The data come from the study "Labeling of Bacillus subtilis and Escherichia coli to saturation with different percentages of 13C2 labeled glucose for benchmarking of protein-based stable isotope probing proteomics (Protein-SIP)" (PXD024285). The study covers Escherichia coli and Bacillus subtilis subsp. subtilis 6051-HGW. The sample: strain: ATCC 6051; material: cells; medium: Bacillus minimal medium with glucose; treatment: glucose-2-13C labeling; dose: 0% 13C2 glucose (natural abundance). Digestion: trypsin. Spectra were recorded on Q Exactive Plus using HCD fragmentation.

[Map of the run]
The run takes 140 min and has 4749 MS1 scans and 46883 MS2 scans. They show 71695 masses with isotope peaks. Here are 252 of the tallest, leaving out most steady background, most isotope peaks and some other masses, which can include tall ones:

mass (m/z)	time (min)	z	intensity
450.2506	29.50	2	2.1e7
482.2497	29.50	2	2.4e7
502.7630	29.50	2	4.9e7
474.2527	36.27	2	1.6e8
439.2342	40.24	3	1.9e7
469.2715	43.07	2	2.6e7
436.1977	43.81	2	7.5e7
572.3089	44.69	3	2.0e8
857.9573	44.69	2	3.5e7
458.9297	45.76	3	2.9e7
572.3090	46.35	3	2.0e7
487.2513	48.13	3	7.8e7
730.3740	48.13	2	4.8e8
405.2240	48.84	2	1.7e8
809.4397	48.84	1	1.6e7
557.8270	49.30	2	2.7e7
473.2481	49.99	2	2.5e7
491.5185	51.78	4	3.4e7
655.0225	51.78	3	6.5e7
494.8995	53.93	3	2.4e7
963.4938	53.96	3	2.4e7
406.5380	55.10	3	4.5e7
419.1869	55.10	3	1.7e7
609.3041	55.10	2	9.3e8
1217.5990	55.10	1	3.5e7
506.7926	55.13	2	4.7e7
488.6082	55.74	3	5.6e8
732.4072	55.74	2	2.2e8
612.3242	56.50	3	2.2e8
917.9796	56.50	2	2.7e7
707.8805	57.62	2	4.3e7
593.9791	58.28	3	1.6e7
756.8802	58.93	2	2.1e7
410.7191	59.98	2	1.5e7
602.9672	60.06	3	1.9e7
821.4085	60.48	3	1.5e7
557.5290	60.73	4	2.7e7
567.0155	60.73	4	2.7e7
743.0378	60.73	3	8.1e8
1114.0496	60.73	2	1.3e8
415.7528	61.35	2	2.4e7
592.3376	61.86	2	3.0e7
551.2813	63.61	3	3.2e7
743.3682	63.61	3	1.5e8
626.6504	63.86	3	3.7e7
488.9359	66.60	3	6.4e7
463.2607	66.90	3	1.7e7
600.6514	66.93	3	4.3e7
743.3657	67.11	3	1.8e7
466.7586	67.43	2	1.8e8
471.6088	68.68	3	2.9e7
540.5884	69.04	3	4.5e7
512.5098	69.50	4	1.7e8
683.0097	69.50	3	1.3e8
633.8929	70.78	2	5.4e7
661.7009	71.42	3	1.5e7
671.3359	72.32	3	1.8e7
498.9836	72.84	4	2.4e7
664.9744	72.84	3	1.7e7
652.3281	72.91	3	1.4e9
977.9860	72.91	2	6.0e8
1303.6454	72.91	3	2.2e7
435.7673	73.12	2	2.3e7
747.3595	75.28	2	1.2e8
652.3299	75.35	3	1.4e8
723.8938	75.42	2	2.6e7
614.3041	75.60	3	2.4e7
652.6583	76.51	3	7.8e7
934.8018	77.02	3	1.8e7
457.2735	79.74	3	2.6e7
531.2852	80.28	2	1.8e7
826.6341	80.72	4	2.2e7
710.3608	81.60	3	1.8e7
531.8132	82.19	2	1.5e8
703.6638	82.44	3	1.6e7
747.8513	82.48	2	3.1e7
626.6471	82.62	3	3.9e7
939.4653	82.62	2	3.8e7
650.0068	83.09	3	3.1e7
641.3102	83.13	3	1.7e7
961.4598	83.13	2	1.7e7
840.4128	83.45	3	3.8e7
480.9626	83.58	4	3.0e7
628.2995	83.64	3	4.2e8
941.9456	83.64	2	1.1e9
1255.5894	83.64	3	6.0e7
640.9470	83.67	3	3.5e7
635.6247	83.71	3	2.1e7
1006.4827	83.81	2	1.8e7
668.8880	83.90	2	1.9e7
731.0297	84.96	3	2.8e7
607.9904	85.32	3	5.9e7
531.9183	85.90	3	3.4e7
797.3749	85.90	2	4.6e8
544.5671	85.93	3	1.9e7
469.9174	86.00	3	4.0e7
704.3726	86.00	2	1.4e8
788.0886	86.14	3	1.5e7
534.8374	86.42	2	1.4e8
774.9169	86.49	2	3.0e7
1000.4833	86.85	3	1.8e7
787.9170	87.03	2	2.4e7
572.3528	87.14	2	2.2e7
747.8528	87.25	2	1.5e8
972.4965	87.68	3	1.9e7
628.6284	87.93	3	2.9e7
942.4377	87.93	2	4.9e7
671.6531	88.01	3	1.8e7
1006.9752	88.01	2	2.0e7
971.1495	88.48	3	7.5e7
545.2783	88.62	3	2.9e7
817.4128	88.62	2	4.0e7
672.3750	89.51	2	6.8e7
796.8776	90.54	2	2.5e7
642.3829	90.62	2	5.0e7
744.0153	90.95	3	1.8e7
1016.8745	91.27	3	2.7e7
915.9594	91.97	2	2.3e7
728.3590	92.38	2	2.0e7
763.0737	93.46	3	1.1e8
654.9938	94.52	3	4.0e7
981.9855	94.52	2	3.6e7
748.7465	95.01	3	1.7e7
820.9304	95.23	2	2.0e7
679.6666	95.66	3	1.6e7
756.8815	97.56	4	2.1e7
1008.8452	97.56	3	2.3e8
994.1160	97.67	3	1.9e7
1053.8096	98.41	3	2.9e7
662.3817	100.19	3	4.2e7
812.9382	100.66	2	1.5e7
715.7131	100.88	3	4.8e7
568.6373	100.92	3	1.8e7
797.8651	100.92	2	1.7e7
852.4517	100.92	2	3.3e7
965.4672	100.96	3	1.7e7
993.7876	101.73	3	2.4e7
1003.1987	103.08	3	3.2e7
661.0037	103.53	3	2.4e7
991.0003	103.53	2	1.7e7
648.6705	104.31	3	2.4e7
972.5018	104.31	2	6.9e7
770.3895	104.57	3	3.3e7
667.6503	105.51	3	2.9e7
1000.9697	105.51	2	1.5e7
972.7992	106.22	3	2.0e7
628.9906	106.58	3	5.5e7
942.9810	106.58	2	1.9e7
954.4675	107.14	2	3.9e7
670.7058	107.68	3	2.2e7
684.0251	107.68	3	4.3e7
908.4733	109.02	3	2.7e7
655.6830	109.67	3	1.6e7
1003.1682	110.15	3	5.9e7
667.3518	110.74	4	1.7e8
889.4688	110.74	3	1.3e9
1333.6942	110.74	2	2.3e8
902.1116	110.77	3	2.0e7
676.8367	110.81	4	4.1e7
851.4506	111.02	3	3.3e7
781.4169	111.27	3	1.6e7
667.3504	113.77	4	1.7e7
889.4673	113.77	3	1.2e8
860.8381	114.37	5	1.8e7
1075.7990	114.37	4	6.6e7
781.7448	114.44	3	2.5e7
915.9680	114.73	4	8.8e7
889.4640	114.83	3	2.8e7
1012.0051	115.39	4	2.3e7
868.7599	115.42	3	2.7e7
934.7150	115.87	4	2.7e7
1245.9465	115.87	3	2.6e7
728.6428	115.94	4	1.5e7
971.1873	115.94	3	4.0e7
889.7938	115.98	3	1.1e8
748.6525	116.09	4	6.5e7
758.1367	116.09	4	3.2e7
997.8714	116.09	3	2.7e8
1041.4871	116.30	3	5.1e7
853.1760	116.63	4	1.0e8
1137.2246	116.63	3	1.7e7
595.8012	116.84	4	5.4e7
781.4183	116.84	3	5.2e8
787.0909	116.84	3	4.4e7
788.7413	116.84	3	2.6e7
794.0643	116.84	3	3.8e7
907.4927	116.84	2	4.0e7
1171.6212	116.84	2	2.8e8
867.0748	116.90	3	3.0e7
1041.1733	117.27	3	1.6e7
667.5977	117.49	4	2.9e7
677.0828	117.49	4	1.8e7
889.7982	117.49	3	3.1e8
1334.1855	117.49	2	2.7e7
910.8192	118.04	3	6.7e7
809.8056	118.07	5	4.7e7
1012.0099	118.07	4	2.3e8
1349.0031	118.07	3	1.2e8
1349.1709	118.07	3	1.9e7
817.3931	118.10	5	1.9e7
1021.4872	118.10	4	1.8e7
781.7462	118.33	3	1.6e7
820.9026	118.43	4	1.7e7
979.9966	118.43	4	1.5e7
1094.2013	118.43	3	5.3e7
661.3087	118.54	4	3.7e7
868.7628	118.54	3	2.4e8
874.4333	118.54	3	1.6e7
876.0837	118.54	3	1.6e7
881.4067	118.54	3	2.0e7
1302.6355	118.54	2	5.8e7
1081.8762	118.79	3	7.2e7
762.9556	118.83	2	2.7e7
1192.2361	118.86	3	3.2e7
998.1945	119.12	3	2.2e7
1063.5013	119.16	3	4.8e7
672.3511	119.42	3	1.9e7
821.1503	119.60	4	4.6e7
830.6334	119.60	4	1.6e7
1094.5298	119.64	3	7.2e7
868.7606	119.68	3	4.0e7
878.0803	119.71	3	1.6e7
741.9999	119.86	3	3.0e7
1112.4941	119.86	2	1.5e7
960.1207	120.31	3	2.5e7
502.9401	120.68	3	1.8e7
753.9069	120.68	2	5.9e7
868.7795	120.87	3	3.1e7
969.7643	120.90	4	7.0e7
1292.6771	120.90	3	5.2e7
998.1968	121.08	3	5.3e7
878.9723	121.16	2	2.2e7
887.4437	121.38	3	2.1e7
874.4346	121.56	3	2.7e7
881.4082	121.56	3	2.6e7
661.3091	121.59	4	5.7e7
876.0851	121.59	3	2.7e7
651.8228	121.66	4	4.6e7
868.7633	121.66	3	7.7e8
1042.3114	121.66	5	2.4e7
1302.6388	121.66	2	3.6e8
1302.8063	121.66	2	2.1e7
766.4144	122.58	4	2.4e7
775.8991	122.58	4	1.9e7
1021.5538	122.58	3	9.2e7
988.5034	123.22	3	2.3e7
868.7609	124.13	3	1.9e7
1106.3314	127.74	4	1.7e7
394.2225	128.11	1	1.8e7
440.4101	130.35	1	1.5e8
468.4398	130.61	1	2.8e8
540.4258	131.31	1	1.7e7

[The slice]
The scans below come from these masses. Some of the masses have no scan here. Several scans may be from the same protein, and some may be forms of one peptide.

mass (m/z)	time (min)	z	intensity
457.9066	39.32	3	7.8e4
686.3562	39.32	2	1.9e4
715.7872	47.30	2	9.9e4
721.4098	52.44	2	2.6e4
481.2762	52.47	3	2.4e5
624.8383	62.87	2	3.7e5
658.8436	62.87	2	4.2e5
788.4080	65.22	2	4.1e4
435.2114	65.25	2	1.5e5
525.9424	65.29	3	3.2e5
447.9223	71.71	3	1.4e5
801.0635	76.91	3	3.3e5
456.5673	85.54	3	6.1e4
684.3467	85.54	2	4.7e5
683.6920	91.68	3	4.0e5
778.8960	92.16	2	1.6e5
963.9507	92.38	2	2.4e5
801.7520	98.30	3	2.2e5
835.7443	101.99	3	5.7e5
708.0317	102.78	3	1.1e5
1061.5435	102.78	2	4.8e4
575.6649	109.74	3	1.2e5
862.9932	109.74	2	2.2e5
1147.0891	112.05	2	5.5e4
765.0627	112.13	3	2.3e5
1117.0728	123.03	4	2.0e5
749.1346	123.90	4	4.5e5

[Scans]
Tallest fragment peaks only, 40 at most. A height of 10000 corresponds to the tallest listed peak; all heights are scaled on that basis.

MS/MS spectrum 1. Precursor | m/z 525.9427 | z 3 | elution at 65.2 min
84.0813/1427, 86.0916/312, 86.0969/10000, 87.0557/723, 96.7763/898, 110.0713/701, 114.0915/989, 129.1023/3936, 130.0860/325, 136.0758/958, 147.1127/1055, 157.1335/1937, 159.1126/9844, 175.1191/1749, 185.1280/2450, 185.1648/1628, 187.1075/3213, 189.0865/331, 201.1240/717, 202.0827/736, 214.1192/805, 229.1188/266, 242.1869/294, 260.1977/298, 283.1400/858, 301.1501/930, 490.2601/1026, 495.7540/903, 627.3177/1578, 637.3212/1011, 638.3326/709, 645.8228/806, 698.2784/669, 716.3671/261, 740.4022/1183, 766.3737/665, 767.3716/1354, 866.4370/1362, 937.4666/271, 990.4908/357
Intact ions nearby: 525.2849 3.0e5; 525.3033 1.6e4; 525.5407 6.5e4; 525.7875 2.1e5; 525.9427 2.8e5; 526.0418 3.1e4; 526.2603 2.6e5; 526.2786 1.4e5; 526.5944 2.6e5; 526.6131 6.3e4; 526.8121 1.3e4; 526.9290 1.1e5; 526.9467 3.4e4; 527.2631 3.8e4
Peptide candidates:
1. SVVNSVSYIHSLDR - 0.99
Source protein: Pyridoxal phosphate homeostasis protein (ylmE, O31727)
Identified fragments:
imm L/I: 86.0969
a2: 159.1126
b2: 187.1075
y1: 175.1191
y5: 627.3177
y6: 740.4022
y4: 490.2601
imm Y: 136.0758
int. VNS: 301.1501
y8++: 495.7540
int. VNS-H2O: 283.1400
y11++: 645.8228
int. VN: 214.1192
int. NS: 202.0827
imm N: 87.0557
int. SL: 201.1240
imm H: 110.0713
y8: 990.4908
int. LD: 229.1188

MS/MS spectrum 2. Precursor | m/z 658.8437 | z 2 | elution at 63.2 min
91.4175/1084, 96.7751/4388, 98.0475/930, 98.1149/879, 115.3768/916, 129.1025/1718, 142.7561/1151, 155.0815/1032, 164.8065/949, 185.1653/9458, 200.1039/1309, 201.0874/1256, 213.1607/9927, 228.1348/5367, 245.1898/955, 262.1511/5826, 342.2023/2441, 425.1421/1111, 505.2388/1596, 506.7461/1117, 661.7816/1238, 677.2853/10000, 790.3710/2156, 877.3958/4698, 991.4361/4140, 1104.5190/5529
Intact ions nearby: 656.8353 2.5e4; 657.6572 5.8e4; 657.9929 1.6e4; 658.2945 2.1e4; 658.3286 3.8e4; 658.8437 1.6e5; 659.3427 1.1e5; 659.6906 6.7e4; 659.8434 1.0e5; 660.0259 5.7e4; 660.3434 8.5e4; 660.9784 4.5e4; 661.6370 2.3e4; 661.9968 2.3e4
Peptide candidates:
1. LVINSLGDQDSR - 0.99
Source protein: Histidine--tRNA ligase (hisS, O32039)
Identified fragments:
y6: 677.2853
b2: 213.1607
a2: 185.1653
y2: 262.1511
y10: 1104.5190
int. IN: 228.1348
y8: 877.3958
y9: 991.4361
y7: 790.3710
y4: 505.2388

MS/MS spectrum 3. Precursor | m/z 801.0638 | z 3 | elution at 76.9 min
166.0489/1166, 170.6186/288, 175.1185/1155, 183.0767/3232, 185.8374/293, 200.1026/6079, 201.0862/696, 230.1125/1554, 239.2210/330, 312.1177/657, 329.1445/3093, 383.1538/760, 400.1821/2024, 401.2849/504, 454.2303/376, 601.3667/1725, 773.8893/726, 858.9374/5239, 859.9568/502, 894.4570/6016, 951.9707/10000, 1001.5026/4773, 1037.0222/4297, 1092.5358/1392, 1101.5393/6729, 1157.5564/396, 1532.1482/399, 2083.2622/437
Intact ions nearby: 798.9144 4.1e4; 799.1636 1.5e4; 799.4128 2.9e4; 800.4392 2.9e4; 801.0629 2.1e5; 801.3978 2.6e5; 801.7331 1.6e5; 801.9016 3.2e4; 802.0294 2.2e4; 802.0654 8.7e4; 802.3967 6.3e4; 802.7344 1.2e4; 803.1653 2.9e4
Peptide candidates:
1. AQEAVDAGITC[Carbamidomethyl]LGENRDAELLR - 0.90
Source protein: Pyridoxal phosphate homeostasis protein (ylmE, O31727)
Identified fragments:
y17++: 951.9707
y20++: 1101.5393
b2: 200.1026
y16++: 894.4570
y15++: 858.9374
y18++: 1001.5026
y19++: 1037.0222
b2-NH3: 183.0767
b3: 329.1445
b4: 400.1821
y5: 601.3667
y20-H2O++: 1092.5358
y1: 175.1185
b4-NH3: 383.1538
y13++: 773.8893
int. EA: 201.0862
b3-NH3: 312.1177
y3: 401.2849

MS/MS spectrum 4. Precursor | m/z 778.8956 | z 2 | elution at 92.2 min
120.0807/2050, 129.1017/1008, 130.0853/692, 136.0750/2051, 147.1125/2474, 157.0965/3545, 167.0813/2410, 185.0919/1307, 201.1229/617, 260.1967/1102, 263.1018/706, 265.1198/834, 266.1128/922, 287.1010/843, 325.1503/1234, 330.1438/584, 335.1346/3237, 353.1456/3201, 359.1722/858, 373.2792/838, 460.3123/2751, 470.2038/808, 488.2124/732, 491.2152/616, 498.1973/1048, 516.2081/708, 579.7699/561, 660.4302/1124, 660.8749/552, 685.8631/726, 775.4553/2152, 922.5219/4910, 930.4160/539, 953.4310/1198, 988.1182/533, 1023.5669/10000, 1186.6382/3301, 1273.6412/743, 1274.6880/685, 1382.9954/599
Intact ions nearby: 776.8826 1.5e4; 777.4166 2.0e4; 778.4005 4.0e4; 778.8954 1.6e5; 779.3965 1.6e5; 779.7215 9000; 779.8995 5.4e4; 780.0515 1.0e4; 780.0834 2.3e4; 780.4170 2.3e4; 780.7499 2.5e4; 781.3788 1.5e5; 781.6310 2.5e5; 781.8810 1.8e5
Peptide candidates:
1. EGPSYTFDTVSLLK - 0.99
Source protein: Nicotinate-nucleotide adenylyltransferase (nadD, P54455)
Identified fragments:
y9: 1023.5669
y8: 922.5219
int. PS-CO: 157.0965
y10: 1186.6382
b4-H2O: 353.1456
y4: 460.3123
y1: 147.1125
int. PS-H2O: 167.0813
y7: 775.4553
imm Y: 136.0750
imm F: 120.0807
int. PS: 185.0919
y6: 660.4302
y2: 260.1967
y1-H2O: 129.1017
b3-H2O: 266.1128
y3: 373.2792
int. YT: 265.1198
y12++: 685.8631
b5-H2O: 516.2081
int. FD: 263.1018
y1-NH3: 130.0853
int. TV: 201.1229

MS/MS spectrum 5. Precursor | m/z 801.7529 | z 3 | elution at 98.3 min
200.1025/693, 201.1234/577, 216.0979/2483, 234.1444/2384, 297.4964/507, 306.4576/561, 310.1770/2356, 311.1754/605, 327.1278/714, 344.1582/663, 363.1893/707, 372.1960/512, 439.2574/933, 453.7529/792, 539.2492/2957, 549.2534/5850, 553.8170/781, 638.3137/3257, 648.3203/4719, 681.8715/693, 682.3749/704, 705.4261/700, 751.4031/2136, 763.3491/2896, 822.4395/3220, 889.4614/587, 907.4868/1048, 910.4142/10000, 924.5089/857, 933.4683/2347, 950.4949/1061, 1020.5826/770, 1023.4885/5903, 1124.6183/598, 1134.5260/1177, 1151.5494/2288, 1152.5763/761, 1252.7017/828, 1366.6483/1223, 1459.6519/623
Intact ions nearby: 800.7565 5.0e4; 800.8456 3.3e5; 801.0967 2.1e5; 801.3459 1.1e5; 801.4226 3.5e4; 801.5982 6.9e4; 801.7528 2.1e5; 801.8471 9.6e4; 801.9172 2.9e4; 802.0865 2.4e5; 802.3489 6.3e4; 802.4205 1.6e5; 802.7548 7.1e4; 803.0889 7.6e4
Peptide candidates:
1. QAAKPLLDSLSQQIFDVGEESK - 0.99
Source protein: Uncharacterized oxidoreductase YfjR (yfjR, O34969)
Identified fragments:
y8: 910.4142
y9: 1023.4885
y5: 549.2534
y6: 648.3203
y7: 763.3491
int. SQ: 216.0979
y2: 234.1444
y10: 1151.5494
y12: 1366.6483
y10-NH3: 1134.5260
b9-NH3: 907.4868
int. PLLD: 439.2574
b9: 924.5089
b12: 1252.7017
b9-H2O++: 453.7529
b11-H2O++: 553.8170
b10-NH3: 1020.5826
y3: 363.1893
b13-NH3++: 682.3749
b7-NH3: 705.4261
b2: 200.1025
b13-H2O++: 681.8715
int. SQQ: 344.1582
b11: 1124.6183
int. SL: 201.1234

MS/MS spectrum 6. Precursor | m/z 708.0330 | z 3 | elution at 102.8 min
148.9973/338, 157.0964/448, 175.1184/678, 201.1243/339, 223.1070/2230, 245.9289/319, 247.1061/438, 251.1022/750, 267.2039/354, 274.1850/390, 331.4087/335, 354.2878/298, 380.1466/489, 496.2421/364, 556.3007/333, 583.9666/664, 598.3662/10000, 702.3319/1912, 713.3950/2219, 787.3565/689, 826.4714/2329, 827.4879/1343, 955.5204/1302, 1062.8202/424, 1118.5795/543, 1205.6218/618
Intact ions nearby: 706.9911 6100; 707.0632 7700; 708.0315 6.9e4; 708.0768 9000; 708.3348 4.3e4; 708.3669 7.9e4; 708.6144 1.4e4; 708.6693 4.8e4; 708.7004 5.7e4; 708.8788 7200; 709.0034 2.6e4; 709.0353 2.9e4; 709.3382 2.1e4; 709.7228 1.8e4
Peptide candidates:
1. QYLNDLGISYEIDPNLVR - 0.90
Source protein: Histidine--tRNA ligase (hisS, O32039)
Identified fragments:
y5: 598.3662
y7: 826.4714
int. SY-CO: 223.1070
y6: 713.3950
y8: 955.5204
int. SY: 251.1022
b7-NH3: 787.3565
y1: 175.1184
y10: 1205.6218
y9: 1118.5795
int. SYE: 380.1466
y2: 274.1850
int. IS: 201.1243

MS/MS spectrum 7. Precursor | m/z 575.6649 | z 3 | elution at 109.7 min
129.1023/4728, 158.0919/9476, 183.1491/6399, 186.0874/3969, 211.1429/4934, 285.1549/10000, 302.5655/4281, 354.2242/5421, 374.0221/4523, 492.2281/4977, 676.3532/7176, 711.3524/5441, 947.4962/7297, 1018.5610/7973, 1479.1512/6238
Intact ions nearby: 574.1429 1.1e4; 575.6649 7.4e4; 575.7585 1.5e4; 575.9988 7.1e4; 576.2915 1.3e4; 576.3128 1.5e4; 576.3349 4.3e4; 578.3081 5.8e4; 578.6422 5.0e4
Peptide candidates:
1. NAVLPVIAASLLASEEK - 0.90
Source protein: UDP-N-acetylglucosamine 1-carboxyvinyltransferase 1 (murAA, P70965)
Identified fragments:
b3: 285.1549
a2: 158.0919
y10: 1018.5610
y9: 947.4962
y6: 676.3532
int. LP-CO: 183.1491
y4: 492.2281
int. LP: 211.1429
y1-H2O: 129.1023
b2: 186.0874

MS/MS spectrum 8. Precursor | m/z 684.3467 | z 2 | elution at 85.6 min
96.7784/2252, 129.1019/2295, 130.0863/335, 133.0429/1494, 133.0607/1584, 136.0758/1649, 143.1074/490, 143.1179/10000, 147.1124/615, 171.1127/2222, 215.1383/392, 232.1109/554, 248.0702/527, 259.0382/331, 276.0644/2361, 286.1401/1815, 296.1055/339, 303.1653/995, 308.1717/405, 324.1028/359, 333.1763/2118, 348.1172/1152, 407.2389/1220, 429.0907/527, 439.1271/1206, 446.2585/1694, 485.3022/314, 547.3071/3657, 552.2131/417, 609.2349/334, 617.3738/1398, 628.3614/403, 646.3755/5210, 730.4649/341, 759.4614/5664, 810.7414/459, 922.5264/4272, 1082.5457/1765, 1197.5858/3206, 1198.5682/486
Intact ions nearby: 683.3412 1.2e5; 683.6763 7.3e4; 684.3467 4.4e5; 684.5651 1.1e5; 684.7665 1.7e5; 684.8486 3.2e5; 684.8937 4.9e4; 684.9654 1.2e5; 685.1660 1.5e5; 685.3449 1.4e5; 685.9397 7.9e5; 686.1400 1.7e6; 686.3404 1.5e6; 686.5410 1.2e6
Peptide candidates:
1. GIDC[Carbamidomethyl]YIVTLGEK - 0.99
Source protein: Histidine--tRNA ligase (hisS, O32039)
Identified fragments:
a2: 143.1179
y7: 759.4614
y6: 646.3755
y8: 922.5264
y5: 547.3071
y10: 1197.5858
int. DC[Carbamidomethyl]: 276.0644
y1-H2O: 129.1019
b2: 171.1127
y3: 333.1763
b3: 286.1401
y9: 1082.5457
y4: 446.2585
imm Y: 136.0758
imm C(cam): 133.0429
int. DC[Carbamidomethyl]Y: 439.1271
y1: 147.1124
int. DC[Carbamidomethyl]-CO: 248.0702
int. IDC[Carbamidomethyl]Y: 552.2131
y6-H2O: 628.3614
int. TL: 215.1383
int. C[Carbamidomethyl]Y: 324.1028
int. C[Carbamidomethyl]Y-CO: 296.1055
y1-NH3: 130.0863
b5: 609.2349

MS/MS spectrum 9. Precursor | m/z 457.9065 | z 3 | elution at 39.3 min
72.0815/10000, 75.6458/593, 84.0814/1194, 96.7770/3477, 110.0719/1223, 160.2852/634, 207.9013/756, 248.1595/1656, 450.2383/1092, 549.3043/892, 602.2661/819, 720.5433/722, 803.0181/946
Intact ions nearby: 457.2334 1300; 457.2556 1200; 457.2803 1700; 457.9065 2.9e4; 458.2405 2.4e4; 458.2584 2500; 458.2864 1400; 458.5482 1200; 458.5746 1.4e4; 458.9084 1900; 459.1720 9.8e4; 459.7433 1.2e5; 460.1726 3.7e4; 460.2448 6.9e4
Peptide candidates:
1. VQNHSGVTVAMTK - 0.90
Source protein: Serine-protein kinase RsbW (rsbW, P17904)
Identified fragments:
imm V: 72.0815
y2: 248.1595
imm H: 110.0719
imm K-NH3: 84.0814
y4: 450.2383
y5: 549.3043

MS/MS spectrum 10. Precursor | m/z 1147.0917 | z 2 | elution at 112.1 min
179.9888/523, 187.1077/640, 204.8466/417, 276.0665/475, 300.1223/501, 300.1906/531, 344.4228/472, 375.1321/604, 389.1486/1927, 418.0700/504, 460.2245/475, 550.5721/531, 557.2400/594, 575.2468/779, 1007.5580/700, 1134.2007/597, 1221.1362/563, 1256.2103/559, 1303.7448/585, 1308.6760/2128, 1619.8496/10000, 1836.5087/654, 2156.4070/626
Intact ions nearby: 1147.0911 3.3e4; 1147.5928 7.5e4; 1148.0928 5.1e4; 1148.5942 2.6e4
Peptide candidates:
1. SVIC[Carbamidomethyl]DVPTLSDVYTINEVLR - 0.90
Source protein: UDP-N-acetylglucosamine 1-carboxyvinyltransferase 1 (murAA, P70965)
Identified fragments:
y14: 1619.8496
y11: 1308.6760
int. IC[Carbamidomethyl]D: 389.1486
b5: 575.2468
y8: 1007.5580
b2: 187.1077
int. C[Carbamidomethyl]DV: 375.1321
b5-H2O: 557.2400
b3: 300.1906
int. C[Carbamidomethyl]D: 276.0665
b4: 460.2245

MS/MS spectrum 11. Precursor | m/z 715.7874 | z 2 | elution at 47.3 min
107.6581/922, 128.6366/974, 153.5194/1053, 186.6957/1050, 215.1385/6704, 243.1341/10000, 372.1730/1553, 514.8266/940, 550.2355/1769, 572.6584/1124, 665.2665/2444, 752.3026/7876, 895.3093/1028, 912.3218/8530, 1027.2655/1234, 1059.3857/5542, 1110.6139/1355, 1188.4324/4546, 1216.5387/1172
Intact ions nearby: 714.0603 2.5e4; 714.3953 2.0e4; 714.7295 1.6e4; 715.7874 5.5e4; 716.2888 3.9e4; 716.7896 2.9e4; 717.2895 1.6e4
Peptide candidates:
1. IEEFC[Carbamidomethyl]SDC[Carbamidomethyl]QSR - 0.99
Source protein: Histidine--tRNA ligase (hisS, O32039)
Identified fragments:
b2: 243.1341
y7: 912.3218
y6: 752.3026
a2: 215.1385
y8: 1059.3857
y9: 1188.4324
y5: 665.2665
y4: 550.2355
b3: 372.1730
y7-NH3: 895.3093

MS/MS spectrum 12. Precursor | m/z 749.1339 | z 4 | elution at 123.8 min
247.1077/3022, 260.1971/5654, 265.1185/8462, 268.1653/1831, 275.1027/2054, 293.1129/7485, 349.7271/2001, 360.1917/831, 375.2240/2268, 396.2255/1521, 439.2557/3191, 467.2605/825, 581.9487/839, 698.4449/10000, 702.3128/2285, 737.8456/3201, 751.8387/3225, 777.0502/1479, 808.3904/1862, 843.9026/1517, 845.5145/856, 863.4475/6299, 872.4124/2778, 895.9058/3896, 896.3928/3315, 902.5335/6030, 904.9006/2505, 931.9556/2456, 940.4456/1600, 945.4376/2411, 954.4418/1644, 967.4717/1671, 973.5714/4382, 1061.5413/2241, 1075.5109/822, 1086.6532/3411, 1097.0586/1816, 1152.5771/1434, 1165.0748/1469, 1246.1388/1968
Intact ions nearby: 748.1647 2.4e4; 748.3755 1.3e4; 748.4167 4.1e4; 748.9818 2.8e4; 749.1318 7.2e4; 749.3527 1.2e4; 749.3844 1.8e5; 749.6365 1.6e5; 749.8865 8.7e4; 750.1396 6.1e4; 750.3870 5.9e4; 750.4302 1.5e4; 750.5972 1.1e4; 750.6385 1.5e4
Peptide candidates:
1. EDLIWQDPLPQPIYNPTEQDIIDLK - 0.60
Source protein: Catalase-peroxidase 1 (katG1, Q7A978, Escherichia coli) (or a close relative), if the peptide is right
Identified fragments:
y2: 260.1971
y3: 375.2240

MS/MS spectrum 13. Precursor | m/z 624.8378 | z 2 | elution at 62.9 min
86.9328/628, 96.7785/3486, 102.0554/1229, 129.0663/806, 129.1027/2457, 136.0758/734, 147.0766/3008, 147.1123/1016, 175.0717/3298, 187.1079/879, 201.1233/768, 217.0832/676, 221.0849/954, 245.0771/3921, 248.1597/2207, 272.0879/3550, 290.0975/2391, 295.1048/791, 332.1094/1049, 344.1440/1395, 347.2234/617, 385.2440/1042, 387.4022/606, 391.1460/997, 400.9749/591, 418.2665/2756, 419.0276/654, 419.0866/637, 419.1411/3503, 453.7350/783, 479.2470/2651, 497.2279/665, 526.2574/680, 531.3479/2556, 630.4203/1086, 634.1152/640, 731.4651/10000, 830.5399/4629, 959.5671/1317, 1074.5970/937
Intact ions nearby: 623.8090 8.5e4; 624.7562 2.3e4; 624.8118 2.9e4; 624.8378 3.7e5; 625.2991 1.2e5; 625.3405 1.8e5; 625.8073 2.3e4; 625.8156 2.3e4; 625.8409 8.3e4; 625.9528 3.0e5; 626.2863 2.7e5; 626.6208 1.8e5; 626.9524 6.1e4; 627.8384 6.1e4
Peptide candidates:
1. SSDEVTVIAVTK - 0.99
Source protein: Pyridoxal phosphate homeostasis protein (ylmE, O31727)
Identified fragments:
y7: 731.4651
y8: 830.5399
int. DE: 245.0771
b3-H2O: 272.0879
b4: 419.1411
b2: 175.0717
a2: 147.0766
y4: 418.2665
y5: 531.3479
y1-H2O: 129.1027
b3: 290.0975
y2: 248.1597
int. DEV: 344.1440
y9: 959.5671
imm E: 102.0554
y6: 630.4203
int. SDE: 332.1094
int. TVIA: 385.2440
y1: 147.1123
a4: 391.1460
y10: 1074.5970
int. VT: 201.1233
int. DE-CO: 217.0832
y3: 347.2234

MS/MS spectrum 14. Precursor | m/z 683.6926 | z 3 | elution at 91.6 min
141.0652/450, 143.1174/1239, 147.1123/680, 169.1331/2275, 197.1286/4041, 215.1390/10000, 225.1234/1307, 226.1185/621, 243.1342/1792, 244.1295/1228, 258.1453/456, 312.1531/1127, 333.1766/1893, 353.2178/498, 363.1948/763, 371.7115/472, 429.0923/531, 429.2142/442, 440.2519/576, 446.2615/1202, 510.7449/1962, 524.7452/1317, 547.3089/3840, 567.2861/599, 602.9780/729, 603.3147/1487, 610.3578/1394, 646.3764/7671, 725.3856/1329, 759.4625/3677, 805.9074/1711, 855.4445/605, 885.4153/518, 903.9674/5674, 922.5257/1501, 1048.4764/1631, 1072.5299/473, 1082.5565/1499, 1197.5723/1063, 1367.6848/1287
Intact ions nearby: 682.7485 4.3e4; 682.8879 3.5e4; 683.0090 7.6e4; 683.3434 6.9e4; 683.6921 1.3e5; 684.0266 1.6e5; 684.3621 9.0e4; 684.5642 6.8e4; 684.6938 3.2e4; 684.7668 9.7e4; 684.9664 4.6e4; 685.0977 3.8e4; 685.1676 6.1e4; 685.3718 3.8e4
Against scan 8, this peptide measures about 681.38 Da heavier. Shared peaks include that scan's y3, y4, y5, y6, y7, y8, y9 and y10.
Peptide candidates:
1. ELPVDKGIDC[Carbamidomethyl]YIVTLGEK - 0.99
Source protein: Histidine--tRNA ligase (hisS, O32039)
Identified fragments:
a2: 215.1390
y6: 646.3764
y16++: 903.9674
int. PV: 197.1286
y5: 547.3089
y7: 759.4625
int. PV-CO: 169.1331
y3: 333.1766
b2: 243.1342
y14++: 805.9074
y8: 922.5257
y9: 1082.5565
y16+++ 13C: 603.3147
int. PVDKGI: 610.3578
b2-H2O: 225.1234
y12: 1367.6848
int. DK: 244.1295
y4: 446.2615
int. PVD: 312.1531
y10: 1197.5723
y16+++: 602.9780
y1: 147.1123
y15++: 855.4445
int. PVDK: 440.2519
y2-H2O: 258.1453

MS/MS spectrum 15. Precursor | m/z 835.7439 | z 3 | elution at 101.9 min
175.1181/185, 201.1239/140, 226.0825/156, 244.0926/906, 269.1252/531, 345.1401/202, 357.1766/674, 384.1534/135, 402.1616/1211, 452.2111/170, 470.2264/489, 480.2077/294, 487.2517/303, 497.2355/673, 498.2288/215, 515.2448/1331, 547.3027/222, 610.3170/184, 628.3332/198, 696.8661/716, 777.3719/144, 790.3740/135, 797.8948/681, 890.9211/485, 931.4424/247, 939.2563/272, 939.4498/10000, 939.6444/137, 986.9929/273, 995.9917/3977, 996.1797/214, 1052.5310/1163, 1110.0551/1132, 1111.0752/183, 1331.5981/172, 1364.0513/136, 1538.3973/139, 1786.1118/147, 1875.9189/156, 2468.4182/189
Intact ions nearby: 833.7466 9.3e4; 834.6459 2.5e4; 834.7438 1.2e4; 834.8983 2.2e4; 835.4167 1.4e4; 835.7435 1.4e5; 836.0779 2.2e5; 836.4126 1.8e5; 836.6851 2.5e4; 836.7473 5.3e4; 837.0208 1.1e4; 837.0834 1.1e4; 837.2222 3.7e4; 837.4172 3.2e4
Peptide candidates:
1. GTQDILPGESDRWQFVEQIMR - 0.90
Source protein: Histidine--tRNA ligase (hisS, O32039)
Identified fragments:
y15++: 939.4498
y16++: 995.9917
b5: 515.2448
b4: 402.1616
y17++: 1052.5310
y18++: 1110.0551
int. QD: 244.0926
y10++: 696.8661
y12++: 797.8948
int. QDI: 357.1766
b5-H2O: 497.2355
b3-H2O: 269.1252
y14++: 890.9211
a5: 487.2517
y16-H2O++: 986.9929
y4: 547.3027
b5-NH3: 498.2288
int. TQD: 345.1401
b6: 628.3332
y1: 175.1181
b6-H2O: 610.3170
b4-H2O: 384.1534

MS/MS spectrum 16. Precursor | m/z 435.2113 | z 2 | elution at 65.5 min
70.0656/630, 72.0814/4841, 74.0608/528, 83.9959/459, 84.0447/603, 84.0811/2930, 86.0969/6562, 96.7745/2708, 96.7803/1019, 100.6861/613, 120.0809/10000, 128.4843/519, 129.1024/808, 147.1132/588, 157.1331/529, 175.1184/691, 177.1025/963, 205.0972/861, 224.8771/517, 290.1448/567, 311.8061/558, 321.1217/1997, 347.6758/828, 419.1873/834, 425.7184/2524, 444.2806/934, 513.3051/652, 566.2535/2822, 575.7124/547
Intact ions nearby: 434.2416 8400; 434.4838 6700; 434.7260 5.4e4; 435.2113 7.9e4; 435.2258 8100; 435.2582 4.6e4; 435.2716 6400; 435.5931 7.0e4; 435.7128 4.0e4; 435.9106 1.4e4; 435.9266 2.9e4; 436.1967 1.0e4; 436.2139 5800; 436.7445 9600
Peptide candidates:
1. FGVFEDR - 0.98
Source protein: Serine-protein kinase RsbW (rsbW, P17904)
Identified fragments:
imm F: 120.0809
imm V: 72.0814
y4: 566.2535
a2: 177.1025
b2: 205.0972
y3: 419.1873
y1: 175.1184
imm E-H2O: 84.0447
y2: 290.1448

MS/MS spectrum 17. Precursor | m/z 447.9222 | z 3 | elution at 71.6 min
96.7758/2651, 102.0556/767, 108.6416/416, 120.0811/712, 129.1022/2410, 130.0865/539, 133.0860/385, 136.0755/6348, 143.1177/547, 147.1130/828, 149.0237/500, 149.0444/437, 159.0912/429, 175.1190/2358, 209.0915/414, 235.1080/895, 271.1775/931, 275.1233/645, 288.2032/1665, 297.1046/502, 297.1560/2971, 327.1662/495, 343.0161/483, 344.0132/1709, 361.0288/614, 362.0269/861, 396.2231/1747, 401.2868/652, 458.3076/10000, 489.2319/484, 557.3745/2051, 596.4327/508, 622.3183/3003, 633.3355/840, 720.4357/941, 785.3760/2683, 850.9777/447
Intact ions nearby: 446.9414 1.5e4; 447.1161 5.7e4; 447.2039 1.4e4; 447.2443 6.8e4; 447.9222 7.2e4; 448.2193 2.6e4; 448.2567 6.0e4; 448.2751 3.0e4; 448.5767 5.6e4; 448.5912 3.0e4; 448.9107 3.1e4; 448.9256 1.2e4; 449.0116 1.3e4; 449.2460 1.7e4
Peptide candidates:
1. VPAQPEYVGIIR - 0.99
Source protein: Serine-protein kinase RsbW (rsbW, P17904)
Identified fragments:
y4: 458.3076
imm Y: 136.0755
b6: 622.3183
int. PAQ: 297.1560
b7: 785.3760
y1: 175.1190
y5: 557.3745
b4: 396.2231
y2: 288.2032
y6: 720.4357
y2-NH3: 271.1775
imm E: 102.0556
y3: 401.2868
int. PEYV: 489.2319

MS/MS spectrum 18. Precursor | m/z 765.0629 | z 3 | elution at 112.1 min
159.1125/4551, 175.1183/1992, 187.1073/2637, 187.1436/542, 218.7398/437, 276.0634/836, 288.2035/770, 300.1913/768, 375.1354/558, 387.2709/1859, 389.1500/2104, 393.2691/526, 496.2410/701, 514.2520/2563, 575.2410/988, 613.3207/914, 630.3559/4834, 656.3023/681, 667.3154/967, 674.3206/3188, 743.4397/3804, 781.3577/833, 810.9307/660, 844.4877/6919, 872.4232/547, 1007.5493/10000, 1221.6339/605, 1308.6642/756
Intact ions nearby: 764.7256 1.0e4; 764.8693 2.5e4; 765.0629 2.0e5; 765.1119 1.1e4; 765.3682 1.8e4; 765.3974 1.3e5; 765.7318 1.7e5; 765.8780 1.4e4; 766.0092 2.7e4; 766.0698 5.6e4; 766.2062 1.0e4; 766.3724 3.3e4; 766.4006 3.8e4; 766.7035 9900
Same neutral mass as scan 10, at another charge and at about the same time. Recurring here: that scan's b2, b3, y8 and y11.
Peptide candidates:
1. SVIC[Carbamidomethyl]DVPTLSDVYTINEVLR - 0.99
Source protein: UDP-N-acetylglucosamine 1-carboxyvinyltransferase 1 (murAA, P70965)
Identified fragments:
y8: 1007.5493
y7: 844.4877
y5: 630.3559
a2: 159.1125
y6: 743.4397
b6: 674.3206
b2: 187.1073
int. PTLSD: 514.2520
int. IC[Carbamidomethyl]D: 389.1500
y1: 175.1183
y3: 387.2709
int. PTLSDV: 613.3207
int. C[Carbamidomethyl]D: 276.0634
y2: 288.2035
b3: 300.1913
y11: 1308.6642
b6-H2O: 656.3023
y10: 1221.6339
int. C[Carbamidomethyl]DV: 375.1354
b8: 872.4232

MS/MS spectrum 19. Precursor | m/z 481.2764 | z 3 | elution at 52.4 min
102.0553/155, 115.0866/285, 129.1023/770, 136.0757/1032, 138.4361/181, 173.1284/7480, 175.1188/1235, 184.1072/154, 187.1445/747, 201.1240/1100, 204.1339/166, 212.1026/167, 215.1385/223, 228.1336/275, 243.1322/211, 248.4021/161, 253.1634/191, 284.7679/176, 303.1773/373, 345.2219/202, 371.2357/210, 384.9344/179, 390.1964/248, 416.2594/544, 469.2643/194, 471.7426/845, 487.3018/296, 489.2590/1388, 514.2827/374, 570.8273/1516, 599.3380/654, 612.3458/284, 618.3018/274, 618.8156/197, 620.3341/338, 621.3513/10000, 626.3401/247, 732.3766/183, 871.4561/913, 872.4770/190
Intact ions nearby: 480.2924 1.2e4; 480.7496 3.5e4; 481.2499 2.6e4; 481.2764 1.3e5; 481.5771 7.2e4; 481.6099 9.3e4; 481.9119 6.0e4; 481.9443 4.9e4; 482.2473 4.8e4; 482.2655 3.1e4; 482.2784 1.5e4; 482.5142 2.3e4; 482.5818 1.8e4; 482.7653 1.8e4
Peptide candidates:
1. SLTLRPEGTAAAVR - 0.99
Source protein: Histidine--tRNA ligase (hisS, O32039)
Identified fragments:
y12++: 621.3513
a2: 173.1284
y11++: 570.8273
y1: 175.1188
b2: 201.1240
y9: 871.4561
int. LT-CO: 187.1445
y4: 416.2594
y10++: 514.2827
y5: 487.3018
y12-H2O++: 612.3458
int. LT: 215.1385
y3: 345.2219
b9-H2O++: 469.2643
imm E: 102.0553

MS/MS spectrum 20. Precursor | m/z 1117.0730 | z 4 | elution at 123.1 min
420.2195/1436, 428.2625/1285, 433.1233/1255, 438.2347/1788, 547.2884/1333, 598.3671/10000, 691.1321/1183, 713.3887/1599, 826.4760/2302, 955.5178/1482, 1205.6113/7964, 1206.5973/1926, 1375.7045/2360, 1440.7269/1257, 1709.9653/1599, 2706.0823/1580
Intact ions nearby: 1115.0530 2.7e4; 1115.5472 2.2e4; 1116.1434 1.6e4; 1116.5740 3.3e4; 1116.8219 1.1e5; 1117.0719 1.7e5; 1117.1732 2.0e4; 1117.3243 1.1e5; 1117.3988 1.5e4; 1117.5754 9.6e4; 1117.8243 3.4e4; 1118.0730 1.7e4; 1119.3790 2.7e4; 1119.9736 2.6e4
Peptide candidates:
1. SAPSILTYLNEESAAYFEKVKQYLNDLGISYEIDPNLVR picked at isotope +2 - 0.55
Source protein: Histidine--tRNA ligase (hisS, O32039), if the peptide is right
Identified fragments:
y5: 598.3671
y10: 1205.6113
y12: 1375.7045
y7: 826.4760
b5-H2O: 438.2347
y6: 713.3887
y8: 955.5178
int. KQY: 420.2195

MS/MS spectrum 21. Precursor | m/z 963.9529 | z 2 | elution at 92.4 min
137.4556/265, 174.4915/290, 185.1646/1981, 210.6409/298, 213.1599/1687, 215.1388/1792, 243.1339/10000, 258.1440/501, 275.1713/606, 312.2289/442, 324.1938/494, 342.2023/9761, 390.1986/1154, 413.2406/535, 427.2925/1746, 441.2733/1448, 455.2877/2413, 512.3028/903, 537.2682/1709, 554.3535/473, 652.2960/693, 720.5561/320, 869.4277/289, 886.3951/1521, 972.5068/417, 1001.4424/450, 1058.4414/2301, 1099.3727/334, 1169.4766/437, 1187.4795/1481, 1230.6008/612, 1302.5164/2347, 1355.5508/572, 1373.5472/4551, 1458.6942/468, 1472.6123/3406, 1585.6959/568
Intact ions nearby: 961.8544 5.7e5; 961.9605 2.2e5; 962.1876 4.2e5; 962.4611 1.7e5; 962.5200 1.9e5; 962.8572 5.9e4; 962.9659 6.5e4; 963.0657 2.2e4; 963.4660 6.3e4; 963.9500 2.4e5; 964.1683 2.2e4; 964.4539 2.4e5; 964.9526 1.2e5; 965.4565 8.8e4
Peptide candidates:
1. LEVIVADEGDSFDFDQK - 0.99
Source protein: Serine-protein kinase RsbW (rsbW, P17904)
Identified fragments:
b2: 243.1339
b3: 342.2023
y12: 1373.5472
y13: 1472.6123
b4: 455.2877
y11: 1302.5164
y9: 1058.4414
int. VI-CO: 185.1646
a2: 215.1388
a4: 427.2925
y4: 537.2682
int. VI: 213.1599
y7: 886.3951
y10: 1187.4795
int. EVIV: 441.2733
y3: 390.1986
y5: 652.2960
y2: 275.1713
y12-H2O: 1355.5508
y14: 1585.6959
y2-NH3: 258.1440
b3-H2O: 324.1938
b5: 554.3535
int. VIV: 312.2289
y10-H2O: 1169.4766

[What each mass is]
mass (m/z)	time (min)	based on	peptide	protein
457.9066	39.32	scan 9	VQNHSGVTVAMTK	rsbW
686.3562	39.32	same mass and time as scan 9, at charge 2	VQNHSGVTVAMTK	rsbW
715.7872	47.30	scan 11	IEEFC[Carbamidomethyl]SDC[Carbamidomethyl]QSR	hisS
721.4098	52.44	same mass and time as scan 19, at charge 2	SLTLRPEGTAAAVR	hisS
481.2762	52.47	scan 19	SLTLRPEGTAAAVR	hisS
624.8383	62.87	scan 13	SSDEVTVIAVTK	ylmE
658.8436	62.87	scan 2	LVINSLGDQDSR	hisS
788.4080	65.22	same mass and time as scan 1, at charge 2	SVVNSVSYIHSLDR	ylmE
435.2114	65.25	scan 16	FGVFEDR	rsbW
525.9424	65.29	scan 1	SVVNSVSYIHSLDR	ylmE
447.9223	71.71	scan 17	VPAQPEYVGIIR	rsbW
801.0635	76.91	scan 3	AQEAVDAGITC[Carbamidomethyl]LGENRDAELLR	ylmE
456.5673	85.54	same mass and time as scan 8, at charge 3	GIDC[Carbamidomethyl]YIVTLGEK	hisS
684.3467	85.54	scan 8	GIDC[Carbamidomethyl]YIVTLGEK	hisS
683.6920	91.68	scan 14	ELPVDKGIDC[Carbamidomethyl]YIVTLGEK	hisS
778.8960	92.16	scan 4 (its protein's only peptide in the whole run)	EGPSYTFDTVSLLK	nadD (rests on one peptide)
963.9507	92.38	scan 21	LEVIVADEGDSFDFDQK	rsbW
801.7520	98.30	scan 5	QAAKPLLDSLSQQIFDVGEESK	yfjR
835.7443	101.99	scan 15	GTQDILPGESDRWQFVEQIMR	hisS
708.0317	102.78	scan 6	QYLNDLGISYEIDPNLVR	hisS
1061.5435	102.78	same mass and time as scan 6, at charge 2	QYLNDLGISYEIDPNLVR	hisS
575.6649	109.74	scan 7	NAVLPVIAASLLASEEK	murAA
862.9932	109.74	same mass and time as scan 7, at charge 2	NAVLPVIAASLLASEEK	murAA
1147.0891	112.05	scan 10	SVIC[Carbamidomethyl]DVPTLSDVYTINEVLR	murAA
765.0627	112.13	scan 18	SVIC[Carbamidomethyl]DVPTLSDVYTINEVLR	murAA
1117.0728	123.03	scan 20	SAPSILTYLNEESAAYFEKVKQYLNDLGISYEIDPNLVR picked at isotope +2 (uncertain)	hisS, if the peptide is right
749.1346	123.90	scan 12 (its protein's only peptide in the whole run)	EDLIWQDPLPQPIYNPTEQDIIDLK (uncertain)	katG1 (or a close relative), if the peptide is right (rests on one peptide)

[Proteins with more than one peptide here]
- Scans 1, 3 and 13: 3 peptides of Pyridoxal phosphate homeostasis protein (ylmE, O31727). These scans cover residues 24-35, 42-63 and 87-100 of its 230 residues.
- Scans 2, 6, 8, 11, 14, 15 and 19: 7 peptides of Histidine--tRNA ligase (hisS, O32039). These scans cover residues 8-28, 75-88, 162-173, 188-198, 241-258 and 323-340 of its 424 residues. Scan 20 may belong here too.
- Scans 7, 10 and 18: 2 peptides of UDP-N-acetylglucosamine 1-carboxyvinyltransferase 1 (murAA, P70965). These scans cover residues 23-59 of its 436 residues.
- Scans 9, 16, 17 and 21: 4 peptides of Serine-protein kinase RsbW (rsbW, P17904). These scans cover residues 12-23, 71-94 and 129-141 of its 160 residues.